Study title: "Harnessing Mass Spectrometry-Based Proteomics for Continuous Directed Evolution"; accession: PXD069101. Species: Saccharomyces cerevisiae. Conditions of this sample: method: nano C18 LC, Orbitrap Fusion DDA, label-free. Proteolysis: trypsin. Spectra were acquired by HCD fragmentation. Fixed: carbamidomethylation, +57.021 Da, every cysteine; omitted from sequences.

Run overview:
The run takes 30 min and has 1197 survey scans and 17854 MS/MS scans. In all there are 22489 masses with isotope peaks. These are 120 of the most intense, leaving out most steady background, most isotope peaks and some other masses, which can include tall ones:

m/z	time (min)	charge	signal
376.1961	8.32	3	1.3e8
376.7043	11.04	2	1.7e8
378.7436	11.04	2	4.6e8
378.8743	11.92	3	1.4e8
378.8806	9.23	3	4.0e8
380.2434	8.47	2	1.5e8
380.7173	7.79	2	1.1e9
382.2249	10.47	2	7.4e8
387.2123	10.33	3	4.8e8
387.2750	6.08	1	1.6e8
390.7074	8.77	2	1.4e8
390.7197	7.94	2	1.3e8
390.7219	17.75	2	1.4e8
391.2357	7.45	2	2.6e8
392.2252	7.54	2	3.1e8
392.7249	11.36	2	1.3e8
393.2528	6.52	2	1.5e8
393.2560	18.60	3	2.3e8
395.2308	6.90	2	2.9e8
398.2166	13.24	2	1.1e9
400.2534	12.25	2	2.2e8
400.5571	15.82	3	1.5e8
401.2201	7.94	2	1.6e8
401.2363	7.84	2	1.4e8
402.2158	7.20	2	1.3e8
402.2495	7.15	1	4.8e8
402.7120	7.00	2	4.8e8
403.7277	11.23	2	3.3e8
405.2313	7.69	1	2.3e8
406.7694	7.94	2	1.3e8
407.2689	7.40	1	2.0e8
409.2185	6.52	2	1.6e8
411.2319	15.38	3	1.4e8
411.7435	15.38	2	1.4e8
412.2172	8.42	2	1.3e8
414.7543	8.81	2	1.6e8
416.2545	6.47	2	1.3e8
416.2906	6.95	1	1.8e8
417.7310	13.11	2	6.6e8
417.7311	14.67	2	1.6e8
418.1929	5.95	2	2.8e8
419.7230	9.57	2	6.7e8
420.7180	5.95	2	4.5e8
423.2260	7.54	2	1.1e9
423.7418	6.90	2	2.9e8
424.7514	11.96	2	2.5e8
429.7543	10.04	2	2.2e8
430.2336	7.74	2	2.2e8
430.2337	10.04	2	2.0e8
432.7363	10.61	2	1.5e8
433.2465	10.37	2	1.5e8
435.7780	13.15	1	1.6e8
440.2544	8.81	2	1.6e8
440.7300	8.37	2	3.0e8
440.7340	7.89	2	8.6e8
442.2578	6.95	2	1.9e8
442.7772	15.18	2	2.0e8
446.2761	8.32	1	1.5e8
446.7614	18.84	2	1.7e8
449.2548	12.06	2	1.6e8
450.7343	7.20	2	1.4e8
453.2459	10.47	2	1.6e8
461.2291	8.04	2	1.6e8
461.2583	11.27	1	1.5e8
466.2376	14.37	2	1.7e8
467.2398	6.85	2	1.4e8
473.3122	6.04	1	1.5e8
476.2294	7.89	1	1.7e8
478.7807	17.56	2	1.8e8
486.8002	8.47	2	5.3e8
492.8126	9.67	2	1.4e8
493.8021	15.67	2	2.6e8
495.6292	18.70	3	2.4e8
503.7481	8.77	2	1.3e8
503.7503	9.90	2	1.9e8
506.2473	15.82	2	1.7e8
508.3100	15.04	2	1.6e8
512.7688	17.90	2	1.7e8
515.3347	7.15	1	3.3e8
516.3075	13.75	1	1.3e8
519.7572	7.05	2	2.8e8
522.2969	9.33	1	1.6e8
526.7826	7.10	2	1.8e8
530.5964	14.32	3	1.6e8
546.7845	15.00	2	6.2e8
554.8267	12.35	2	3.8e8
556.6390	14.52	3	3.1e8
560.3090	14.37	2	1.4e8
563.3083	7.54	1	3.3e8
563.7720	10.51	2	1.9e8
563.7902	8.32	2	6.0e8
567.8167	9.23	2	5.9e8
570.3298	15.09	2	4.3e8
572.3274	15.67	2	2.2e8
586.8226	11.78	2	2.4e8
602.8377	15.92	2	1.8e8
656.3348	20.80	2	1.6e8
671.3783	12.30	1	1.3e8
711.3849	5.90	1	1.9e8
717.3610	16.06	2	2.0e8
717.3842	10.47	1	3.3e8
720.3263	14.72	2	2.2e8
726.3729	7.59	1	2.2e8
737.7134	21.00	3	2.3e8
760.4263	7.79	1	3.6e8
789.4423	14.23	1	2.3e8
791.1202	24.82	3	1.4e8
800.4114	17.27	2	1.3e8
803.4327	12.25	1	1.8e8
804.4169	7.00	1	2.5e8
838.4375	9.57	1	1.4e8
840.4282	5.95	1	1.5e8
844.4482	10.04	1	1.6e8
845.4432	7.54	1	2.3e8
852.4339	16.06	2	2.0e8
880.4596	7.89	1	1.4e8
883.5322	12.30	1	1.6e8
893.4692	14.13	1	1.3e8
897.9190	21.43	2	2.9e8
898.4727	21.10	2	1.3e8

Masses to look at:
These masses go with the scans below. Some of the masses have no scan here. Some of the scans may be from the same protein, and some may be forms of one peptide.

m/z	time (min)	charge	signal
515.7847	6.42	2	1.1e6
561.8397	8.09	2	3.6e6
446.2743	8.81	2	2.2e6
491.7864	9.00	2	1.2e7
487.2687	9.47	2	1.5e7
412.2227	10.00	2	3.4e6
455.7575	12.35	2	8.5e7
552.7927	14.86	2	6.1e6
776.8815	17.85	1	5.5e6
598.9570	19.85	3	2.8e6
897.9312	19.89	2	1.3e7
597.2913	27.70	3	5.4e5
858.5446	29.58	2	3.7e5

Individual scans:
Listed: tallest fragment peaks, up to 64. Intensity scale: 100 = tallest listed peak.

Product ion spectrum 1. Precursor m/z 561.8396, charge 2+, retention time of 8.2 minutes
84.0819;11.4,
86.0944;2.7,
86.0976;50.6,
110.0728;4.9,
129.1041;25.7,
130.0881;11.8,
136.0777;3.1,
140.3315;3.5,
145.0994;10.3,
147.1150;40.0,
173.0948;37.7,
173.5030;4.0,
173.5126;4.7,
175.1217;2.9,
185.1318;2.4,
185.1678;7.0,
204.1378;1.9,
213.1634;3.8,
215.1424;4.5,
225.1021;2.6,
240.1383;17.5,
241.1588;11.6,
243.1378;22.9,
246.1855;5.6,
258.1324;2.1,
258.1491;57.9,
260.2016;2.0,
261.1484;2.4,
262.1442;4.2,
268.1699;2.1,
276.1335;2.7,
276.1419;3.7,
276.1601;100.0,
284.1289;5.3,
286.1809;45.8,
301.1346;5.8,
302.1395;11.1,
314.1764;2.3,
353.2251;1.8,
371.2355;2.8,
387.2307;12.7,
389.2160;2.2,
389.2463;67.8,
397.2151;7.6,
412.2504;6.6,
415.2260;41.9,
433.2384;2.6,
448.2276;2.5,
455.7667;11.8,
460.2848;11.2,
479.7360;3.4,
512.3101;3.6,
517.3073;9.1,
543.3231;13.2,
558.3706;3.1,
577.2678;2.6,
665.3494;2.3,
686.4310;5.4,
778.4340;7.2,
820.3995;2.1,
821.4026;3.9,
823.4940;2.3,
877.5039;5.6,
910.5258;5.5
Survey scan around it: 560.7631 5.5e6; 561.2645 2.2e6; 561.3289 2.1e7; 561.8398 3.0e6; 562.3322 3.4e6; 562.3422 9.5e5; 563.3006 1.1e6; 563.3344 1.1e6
Annotated peaks:
| m/z | ion |
|---|---|
| 86.0976 | immonium L/I |
| 147.1150 | y1 |
| 129.1041 | y1-H2O |
| 455.7667 | y9(2+) |
| 130.0881 | y1-NH3 |
| 84.0819 | immonium K-NH3 |
| 778.4340 | b8 |
| 185.1678 | a2 |
| 412.2504 | y8(2+) |
| 246.1855 | y2 |
| 877.5039 | b9 |
| 910.5258 | y9 |
| 686.4310 | y7 |
| 110.0728 | immonium H |
| 213.1634 | b2 |
| 512.3101 | y10(2+) |
| 558.3706 | y6 |
| 823.4940 | y8 |
Matches:
* VLSHQAAAVVK, probability 99%
Source protein: Adenylosuccinate lyase (ADE13, Q05911)

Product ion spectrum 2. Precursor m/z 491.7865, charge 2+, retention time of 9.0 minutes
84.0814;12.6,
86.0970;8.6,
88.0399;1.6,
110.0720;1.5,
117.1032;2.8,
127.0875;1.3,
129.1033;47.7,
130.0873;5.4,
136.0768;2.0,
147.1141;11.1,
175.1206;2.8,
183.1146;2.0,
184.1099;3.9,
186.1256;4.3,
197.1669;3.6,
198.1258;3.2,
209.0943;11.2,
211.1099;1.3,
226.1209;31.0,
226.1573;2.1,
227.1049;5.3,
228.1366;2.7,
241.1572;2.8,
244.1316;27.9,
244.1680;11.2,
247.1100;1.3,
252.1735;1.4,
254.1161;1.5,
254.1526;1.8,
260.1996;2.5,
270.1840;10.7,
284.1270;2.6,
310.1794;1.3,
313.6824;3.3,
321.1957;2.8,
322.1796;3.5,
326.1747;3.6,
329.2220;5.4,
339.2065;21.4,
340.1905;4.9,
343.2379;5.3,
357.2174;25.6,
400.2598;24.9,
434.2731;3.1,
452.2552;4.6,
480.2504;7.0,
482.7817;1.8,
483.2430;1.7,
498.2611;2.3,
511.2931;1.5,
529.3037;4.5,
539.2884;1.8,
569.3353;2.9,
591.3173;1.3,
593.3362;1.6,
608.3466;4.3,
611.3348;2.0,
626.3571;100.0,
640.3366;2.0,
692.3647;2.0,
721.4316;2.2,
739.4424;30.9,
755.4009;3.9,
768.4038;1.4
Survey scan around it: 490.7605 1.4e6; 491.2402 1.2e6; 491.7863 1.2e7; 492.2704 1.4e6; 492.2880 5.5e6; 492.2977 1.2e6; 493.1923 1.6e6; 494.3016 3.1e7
Annotated peaks:
| m/z | ion |
|---|---|
| 626.3571 | y6 |
| 129.1033 | y1-H2O |
| 226.1209 | b2-H2O |
| 739.4424 | y7 |
| 244.1316 | b2 |
| 357.2174 | b3 |
| 400.2598 | y4 |
| 339.2065 | b3-H2O |
| 84.0814 | immonium K-NH3 |
| 147.1141 | y1 |
| 86.0970 | immonium L/I |
| 480.2504 | internal PEGPV |
| 130.0873 | y1-NH3 |
| 329.2220 | a3 |
| 227.1049 | b2-NH3 |
| 343.2379 | y3 |
| 340.1905 | b3-NH3 |
| 529.3037 | y5 |
| 608.3466 | y6-H2O |
| 313.6824 | y6(2+) |
| 434.2731 | y8(2+) |
| 284.1270 | internal PEG |
| 721.4316 | y7-H2O |
| 640.3366 | b6 |
| 254.1526 | internal GPV |
| 482.7817 | prec-H2O(2+) |
| 88.0399 | a1 |
| 511.2931 | y5-H2O |
Matches:
* DKLPEGPVK, probability 99%
Source protein: Uncharacterized protein YNL134C (YNL134C, P53912)

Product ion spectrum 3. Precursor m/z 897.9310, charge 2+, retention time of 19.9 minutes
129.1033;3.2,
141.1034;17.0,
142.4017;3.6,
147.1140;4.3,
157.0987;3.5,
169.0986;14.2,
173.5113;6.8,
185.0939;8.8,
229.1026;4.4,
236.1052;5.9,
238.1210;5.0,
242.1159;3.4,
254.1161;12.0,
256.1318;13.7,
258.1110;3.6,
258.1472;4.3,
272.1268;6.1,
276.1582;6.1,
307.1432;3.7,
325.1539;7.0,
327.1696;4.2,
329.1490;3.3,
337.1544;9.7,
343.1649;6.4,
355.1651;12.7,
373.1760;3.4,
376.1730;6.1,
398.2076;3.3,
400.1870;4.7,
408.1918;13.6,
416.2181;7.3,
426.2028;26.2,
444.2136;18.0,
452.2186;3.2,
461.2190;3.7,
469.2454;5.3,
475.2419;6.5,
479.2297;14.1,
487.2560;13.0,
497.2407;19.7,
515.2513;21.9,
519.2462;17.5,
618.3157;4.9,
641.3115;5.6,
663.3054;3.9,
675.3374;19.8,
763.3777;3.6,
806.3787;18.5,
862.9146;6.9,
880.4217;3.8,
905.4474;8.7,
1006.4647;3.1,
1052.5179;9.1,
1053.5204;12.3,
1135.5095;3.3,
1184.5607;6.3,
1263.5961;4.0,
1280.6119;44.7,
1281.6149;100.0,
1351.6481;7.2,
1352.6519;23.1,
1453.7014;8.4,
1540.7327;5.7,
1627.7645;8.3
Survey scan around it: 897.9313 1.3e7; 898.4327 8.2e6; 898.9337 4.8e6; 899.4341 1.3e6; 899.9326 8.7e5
Annotated peaks:
| m/z | ion |
|---|---|
| 1280.6119 | y11 |
| 426.2028 | b5-H2O |
| 515.2513 | b6 |
| 675.3374 | y6 |
| 497.2407 | b6-H2O |
| 806.3787 | y7 |
| 444.2136 | b5 |
| 519.2462 | y4 |
| 141.1034 | a2 |
| 169.0986 | b2 |
| 256.1318 | b3 |
| 487.2560 | a6 |
| 254.1161 | internal PSS-H2O |
| 1052.5179 | y9 |
| 185.0939 | internal PS |
| 905.4474 | y8 |
| 416.2181 | a5 |
| 1351.6481 | y12 |
| 325.1539 | b4-H2O |
| 475.2419 | internal PMFV |
| 343.1649 | b4 |
| 272.1268 | internal PSS |
| 376.1730 | internal PMF |
| 276.1582 | y2 |
| 238.1210 | b3-H2O |
| 618.3157 | y5 |
| 400.1870 | internal GVNE |
| 229.1026 | internal PM |
| 258.1472 | y2-H2O |
| 147.1140 | y1 |
| 1263.5961 | y11-NH3 |
| 663.3054 | internal PMFVMG |
| 157.0987 | internal GV |
| 373.1760 | internal PSST |
| 129.1033 | y1-H2O |
Matches:
* APSSTAPMFVMGVNEEK, probability 99%
Source protein: Glyceraldehyde-3-phosphate dehydrogenase 3 (TDH3, P00359) (or a close relative)

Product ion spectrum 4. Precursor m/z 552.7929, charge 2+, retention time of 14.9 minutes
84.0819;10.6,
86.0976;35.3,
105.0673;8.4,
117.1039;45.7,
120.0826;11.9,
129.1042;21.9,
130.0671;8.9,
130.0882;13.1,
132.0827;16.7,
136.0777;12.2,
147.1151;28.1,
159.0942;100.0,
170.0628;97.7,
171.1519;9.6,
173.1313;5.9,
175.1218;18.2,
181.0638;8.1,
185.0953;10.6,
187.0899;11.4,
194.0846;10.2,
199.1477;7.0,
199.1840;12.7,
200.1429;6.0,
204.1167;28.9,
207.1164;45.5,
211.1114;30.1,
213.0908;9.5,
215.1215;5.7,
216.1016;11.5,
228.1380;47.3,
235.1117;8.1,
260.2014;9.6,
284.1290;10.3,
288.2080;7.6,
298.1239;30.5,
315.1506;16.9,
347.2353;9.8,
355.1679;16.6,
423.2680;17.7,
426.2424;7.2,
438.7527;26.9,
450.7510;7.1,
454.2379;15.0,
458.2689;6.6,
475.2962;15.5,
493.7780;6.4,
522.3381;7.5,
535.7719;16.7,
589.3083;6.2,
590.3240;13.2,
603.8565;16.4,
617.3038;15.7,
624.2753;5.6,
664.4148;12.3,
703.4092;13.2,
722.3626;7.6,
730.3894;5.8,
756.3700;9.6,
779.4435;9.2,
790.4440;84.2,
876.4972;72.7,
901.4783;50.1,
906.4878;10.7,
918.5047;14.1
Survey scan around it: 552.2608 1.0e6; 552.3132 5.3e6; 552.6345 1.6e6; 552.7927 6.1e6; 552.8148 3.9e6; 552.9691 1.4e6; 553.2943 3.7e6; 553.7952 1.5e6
Annotated peaks:
| m/z | ion |
|---|---|
| 159.0942 | immonium W |
| 790.4440 | y7 |
| 901.4783 | y8-NH3 |
| 86.0976 | immonium L/I |
| 298.1239 | b2-NH3 |
| 147.1151 | y1 |
| 129.1042 | y1-H2O |
| 315.1506 | b2 |
| 475.2962 | y4 |
| 918.5047 | y8 |
| 590.3240 | y5 |
| 703.4092 | y6 |
| 130.0882 | y1-NH3 |
| 84.0819 | immonium K-NH3 |
| 347.2353 | y3 |
| 260.2014 | y2 |
| 450.7510 | y8-H2O(2+) |
| 458.2689 | y4-NH3 |
Matches:
* WQSLDQSIK, probability 99%
Source protein: ARS-binding factor 2, mitochondrial (ABF2, Q02486)

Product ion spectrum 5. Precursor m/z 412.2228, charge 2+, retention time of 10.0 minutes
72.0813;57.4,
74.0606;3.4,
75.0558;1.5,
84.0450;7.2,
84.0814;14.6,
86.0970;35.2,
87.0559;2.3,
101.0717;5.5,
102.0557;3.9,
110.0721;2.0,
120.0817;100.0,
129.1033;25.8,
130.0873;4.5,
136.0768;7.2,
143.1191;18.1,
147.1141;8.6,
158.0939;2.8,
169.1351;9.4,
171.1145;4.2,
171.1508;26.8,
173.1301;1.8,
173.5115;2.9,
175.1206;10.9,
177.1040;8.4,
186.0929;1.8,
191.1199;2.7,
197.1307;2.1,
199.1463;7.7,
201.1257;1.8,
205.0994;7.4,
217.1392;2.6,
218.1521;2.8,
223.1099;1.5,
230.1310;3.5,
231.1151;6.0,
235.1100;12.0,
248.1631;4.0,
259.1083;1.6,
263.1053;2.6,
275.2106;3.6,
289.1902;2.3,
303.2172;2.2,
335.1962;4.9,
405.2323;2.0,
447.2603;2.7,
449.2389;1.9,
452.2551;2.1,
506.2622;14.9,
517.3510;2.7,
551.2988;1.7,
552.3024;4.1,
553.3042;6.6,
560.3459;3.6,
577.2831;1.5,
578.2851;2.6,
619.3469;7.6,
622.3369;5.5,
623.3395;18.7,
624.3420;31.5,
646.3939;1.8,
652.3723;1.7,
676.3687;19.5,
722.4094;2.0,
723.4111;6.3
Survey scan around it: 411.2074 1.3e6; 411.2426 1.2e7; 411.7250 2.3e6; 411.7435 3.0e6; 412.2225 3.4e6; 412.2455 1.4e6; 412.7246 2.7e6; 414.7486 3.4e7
Annotated peaks:
| m/z | ion |
|---|---|
| 120.0817 | immonium F |
| 86.0970 | immonium L/I |
| 129.1033 | y1-H2O |
| 676.3687 | y7 |
| 506.2622 | y5 |
| 84.0814 | immonium K-NH3 |
| 147.1141 | y1 |
| 177.1040 | a2 |
| 619.3469 | y6 |
| 205.0994 | b2 |
| 335.1962 | y3 |
| 130.0873 | y1-NH3 |
| 248.1631 | y2 |
| 74.0606 | immonium T |
| 87.0559 | immonium N |
| 449.2389 | y4 |
| 259.1083 | internal GNS |
Matches:
* FGLGNSTK, probability 99%
Source protein: Rab GDP-dissociation inhibitor (GDI1, P39958)

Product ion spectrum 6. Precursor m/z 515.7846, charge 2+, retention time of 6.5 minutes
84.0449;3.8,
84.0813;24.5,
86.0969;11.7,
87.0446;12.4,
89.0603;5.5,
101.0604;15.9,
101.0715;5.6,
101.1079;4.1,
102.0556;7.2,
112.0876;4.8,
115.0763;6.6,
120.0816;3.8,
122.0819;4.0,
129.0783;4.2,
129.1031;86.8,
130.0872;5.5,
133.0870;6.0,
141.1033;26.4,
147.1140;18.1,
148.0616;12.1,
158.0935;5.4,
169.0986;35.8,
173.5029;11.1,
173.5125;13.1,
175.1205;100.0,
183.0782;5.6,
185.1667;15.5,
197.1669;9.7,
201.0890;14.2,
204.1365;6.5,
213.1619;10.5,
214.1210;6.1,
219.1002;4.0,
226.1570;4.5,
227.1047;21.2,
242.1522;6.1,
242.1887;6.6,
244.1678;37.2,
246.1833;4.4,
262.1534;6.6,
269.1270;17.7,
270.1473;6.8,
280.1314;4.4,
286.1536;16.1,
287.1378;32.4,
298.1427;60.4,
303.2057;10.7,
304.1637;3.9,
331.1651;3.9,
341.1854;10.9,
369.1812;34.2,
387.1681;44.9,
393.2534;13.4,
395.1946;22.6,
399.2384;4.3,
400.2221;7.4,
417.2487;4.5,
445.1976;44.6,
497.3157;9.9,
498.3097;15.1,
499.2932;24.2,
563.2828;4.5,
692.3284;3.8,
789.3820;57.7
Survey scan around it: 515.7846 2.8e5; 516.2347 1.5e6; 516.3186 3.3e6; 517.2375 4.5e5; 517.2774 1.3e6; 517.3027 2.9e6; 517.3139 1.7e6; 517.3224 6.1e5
Annotated peaks:
| m/z | ion |
|---|---|
| 129.1031 | y1-H2O |
| 789.3820 | y7 |
| 84.0813 | immonium K-NH3 |
| 395.1946 | y7(2+) |
| 147.1140 | y1 |
| 86.0969 | immonium L/I |
| 102.0556 | immonium E |
| 242.1887 | b2 |
| 101.0715 | immonium Q |
| 130.0872 | y1-NH3 |
| 563.2828 | y5 |
| 101.1079 | a1 |
| 84.0449 | immonium E-H2O |
| 692.3284 | y6 |
Matches:
* KIPEQNSSK, probability 90%
Source protein: Rotenone-insensitive NADH-ubiquinone oxidoreductase, mitochondrial (NDI1, P32340)

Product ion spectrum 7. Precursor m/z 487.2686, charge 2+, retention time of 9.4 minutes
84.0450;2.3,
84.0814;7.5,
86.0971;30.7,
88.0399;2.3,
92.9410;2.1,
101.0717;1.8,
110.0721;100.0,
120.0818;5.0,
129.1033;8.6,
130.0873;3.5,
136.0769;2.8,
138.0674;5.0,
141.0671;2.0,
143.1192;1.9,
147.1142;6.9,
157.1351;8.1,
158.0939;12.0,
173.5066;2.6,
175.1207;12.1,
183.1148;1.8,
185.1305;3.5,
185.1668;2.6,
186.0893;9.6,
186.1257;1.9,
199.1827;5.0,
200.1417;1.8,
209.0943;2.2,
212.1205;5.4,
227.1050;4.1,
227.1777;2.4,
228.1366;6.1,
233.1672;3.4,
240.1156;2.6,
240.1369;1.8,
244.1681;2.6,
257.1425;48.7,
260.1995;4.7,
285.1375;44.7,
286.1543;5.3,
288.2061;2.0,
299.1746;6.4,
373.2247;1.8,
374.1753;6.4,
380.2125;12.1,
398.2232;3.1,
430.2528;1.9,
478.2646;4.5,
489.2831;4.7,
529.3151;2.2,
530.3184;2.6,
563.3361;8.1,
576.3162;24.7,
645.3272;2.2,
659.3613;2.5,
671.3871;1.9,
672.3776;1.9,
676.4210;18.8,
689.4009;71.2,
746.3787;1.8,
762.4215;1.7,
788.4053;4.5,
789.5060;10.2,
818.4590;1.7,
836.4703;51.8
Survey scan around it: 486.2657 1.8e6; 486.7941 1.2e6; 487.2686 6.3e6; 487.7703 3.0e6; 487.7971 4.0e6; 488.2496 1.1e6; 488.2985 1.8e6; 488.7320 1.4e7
Annotated peaks:
| m/z | ion |
|---|---|
| 110.0721 | immonium H |
| 689.4009 | y6 |
| 836.4703 | y7 |
| 257.1425 | a2 |
| 285.1375 | b2 |
| 86.0971 | immonium L/I |
| 576.3162 | y5 |
| 380.2125 | b3-H2O |
| 175.1207 | y1 |
| 158.0939 | y1-NH3 |
| 228.1366 | internal VQ |
| 286.1543 | y2-NH3 |
| 120.0818 | immonium F |
| 489.2831 | y4 |
| 478.2646 | prec-H2O(2+) |
| 398.2232 | b3 |
| 84.0450 | immonium Q-NH3 |
| 672.3776 | y6-NH3 |
| 671.3871 | y6-H2O |
| 200.1417 | internal VQ-CO |
| 101.0717 | immonium Q |
| 818.4590 | y7-H2O |
Matches:
* HFLSSVQR, probability 99%
Source protein: Alpha,alpha-trehalose-phosphate synthase [UDP-forming] 56 kDa subunit (TPS1, Q00764)
Apparently also in the isolation window: NAILYRPK (2+, m/z 487.80): y1 147.1142, b2 186.0893, y2 244.1681, b3 299.1746, y4 563.3361, y5 676.4210, y6 789.5060

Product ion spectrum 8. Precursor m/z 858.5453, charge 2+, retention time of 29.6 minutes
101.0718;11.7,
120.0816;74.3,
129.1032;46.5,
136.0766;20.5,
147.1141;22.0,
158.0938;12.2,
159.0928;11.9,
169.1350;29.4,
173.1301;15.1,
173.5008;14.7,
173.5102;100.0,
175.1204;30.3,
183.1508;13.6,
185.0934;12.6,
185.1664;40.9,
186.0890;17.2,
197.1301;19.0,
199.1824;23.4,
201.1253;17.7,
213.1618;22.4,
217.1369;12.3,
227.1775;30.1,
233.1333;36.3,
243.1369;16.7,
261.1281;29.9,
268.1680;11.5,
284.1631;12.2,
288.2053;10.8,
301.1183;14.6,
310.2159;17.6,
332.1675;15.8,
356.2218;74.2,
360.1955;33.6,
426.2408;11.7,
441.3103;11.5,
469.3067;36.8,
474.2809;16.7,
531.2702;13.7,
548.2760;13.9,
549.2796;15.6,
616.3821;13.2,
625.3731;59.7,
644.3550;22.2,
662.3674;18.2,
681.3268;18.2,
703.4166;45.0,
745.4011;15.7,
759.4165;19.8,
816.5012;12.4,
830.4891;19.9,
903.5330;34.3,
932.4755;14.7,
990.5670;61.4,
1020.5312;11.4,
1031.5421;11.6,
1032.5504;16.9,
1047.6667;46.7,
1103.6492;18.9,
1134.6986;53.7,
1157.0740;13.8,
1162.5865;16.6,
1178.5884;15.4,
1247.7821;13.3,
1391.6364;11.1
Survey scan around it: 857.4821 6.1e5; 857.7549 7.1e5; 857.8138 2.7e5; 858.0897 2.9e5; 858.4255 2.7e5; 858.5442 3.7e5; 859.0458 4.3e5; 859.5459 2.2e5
Annotated peaks:
| m/z | ion |
|---|---|
| 356.2218 | b3 |
| 625.3731 | y6 |
| 1134.6986 | y11 |
| 1047.6667 | y10 |
| 129.1032 | y1-H2O |
| 469.3067 | b4 |
| 227.1775 | b2 |
| 199.1824 | a2 |
| 147.1141 | y1 |
| 310.2159 | internal PVI |
| 1247.7821 | y12 |
| 284.1631 | internal SPV |
| 441.3103 | a4 |
| 268.1680 | internal PLG |
Matches:
* LIELISPVIIPLGNPK, probability 90%
Source protein: Alcohol O-acetyltransferase 2 (ATF2, P53296)

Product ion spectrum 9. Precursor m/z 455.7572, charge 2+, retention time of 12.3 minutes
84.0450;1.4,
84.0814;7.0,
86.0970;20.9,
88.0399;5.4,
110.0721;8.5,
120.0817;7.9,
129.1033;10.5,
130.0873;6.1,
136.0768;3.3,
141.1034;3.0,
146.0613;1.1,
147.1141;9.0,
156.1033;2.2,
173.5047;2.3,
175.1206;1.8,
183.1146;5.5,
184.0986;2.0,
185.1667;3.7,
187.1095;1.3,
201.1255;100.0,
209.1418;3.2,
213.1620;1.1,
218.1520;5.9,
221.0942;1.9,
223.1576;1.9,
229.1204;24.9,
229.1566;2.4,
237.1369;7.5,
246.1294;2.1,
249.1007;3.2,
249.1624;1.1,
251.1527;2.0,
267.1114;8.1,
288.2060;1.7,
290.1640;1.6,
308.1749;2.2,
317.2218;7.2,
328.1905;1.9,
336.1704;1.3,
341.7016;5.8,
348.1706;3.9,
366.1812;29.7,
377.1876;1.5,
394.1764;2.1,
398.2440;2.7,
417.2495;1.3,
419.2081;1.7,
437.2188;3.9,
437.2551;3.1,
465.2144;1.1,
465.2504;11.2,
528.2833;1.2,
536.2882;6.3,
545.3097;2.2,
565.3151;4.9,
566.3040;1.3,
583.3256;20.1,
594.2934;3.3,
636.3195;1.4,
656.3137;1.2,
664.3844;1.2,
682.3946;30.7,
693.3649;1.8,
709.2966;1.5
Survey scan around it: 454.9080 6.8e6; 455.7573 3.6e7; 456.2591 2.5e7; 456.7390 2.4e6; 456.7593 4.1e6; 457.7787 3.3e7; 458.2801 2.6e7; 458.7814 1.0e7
Annotated peaks:
| m/z | ion |
|---|---|
| 201.1255 | a2 |
| 682.3946 | y6 |
| 366.1812 | internal VEH |
| 229.1204 | b2 |
| 86.0970 | immonium L/I |
| 583.3256 | y5 |
| 465.2504 | internal VEHV |
| 129.1033 | y1-H2O |
| 147.1141 | y1 |
| 110.0721 | immonium H |
| 267.1114 | internal EH |
| 237.1369 | internal HV |
| 317.2218 | y3 |
| 84.0814 | immonium K-NH3 |
| 130.0873 | y1-NH3 |
| 218.1520 | y2 |
| 341.7016 | y6(2+) |
| 88.0399 | a1 |
| 565.3151 | y5-H2O |
| 348.1706 | internal VEH-H2O |
| 437.2188 | internal EHVA |
| 185.1667 | internal LV-CO |
| 594.2934 | b5 |
| 209.1418 | internal HV-CO |
| 249.1007 | internal EH-H2O |
| 437.2551 | y4-NH3 |
| 398.2440 | y7(2+) |
| 308.1749 | internal HVA |
| 328.1905 | b3 |
| 693.3649 | b6 |
| 84.0450 | immonium E-H2O |
| 566.3040 | y5-NH3 |
| 664.3844 | y6-H2O |
| 213.1620 | internal LV |
Matches:
* DLVEHVAK, probability 99%
Source protein: Glyceraldehyde-3-phosphate dehydrogenase 3 (TDH3, P00359) (or a close relative)

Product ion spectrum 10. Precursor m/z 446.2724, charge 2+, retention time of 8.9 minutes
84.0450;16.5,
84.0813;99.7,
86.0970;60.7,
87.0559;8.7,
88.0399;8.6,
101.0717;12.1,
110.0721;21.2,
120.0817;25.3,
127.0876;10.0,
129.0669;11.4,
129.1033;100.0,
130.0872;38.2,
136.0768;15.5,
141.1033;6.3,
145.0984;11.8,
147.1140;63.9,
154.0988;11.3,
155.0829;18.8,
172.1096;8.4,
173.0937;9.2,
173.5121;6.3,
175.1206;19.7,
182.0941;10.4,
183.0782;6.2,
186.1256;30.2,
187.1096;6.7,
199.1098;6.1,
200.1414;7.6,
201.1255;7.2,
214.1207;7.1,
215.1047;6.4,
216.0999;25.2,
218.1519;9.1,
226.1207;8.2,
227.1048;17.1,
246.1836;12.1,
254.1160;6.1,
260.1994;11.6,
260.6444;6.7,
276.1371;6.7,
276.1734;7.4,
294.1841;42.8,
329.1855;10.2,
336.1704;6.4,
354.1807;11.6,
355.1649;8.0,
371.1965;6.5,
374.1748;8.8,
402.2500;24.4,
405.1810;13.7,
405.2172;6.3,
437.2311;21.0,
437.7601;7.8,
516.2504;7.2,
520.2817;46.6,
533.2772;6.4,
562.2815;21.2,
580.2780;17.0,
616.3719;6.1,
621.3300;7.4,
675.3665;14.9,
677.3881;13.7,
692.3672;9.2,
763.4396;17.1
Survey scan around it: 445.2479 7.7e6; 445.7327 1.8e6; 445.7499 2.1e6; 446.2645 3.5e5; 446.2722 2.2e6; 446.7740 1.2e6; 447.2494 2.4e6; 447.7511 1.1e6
Annotated peaks:
| m/z | ion |
|---|---|
| 129.1033 | y1-H2O |
| 84.0813 | immonium K-NH3 |
| 147.1140 | y1 |
| 86.0970 | immonium L/I |
| 130.0872 | y1-NH3 |
| 120.0817 | immonium F |
| 763.4396 | y6 |
| 84.0450 | immonium E-H2O |
| 87.0559 | immonium N |
| 437.7601 | prec-NH3(2+) |
| 276.1734 | b2 |
| 616.3719 | y5 |
Matches:
* KFIELNK, probability 35%
* KFQLVEK, probability 25%

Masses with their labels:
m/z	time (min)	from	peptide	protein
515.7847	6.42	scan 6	KIPEQNSSK	NDI1
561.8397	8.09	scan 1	VLSHQAAAVVK	ADE13
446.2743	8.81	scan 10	KFIELNK (only a guess)	-
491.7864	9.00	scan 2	DKLPEGPVK	YNL134C
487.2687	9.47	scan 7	HFLSSVQR	TPS1
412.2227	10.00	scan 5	FGLGNSTK	GDI1
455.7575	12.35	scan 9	DLVEHVAK	TDH3 (or a close relative)
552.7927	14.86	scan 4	WQSLDQSIK	ABF2
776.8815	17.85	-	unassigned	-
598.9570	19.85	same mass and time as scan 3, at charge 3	APSSTAPMFVMGVNEEK	TDH3 (or a close relative)
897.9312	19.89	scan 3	APSSTAPMFVMGVNEEK	TDH3 (or a close relative)
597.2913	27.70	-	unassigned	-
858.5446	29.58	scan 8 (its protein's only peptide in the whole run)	LIELISPVIIPLGNPK	ATF2 (rests on one peptide)

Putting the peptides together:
- Scans 3 and 9: 2 peptides of Glyceraldehyde-3-phosphate dehydrogenase 3 (TDH3, P00359). These scans cover residues 121-137 and 324-331 of its 332 residues. Each could also come from a close relative.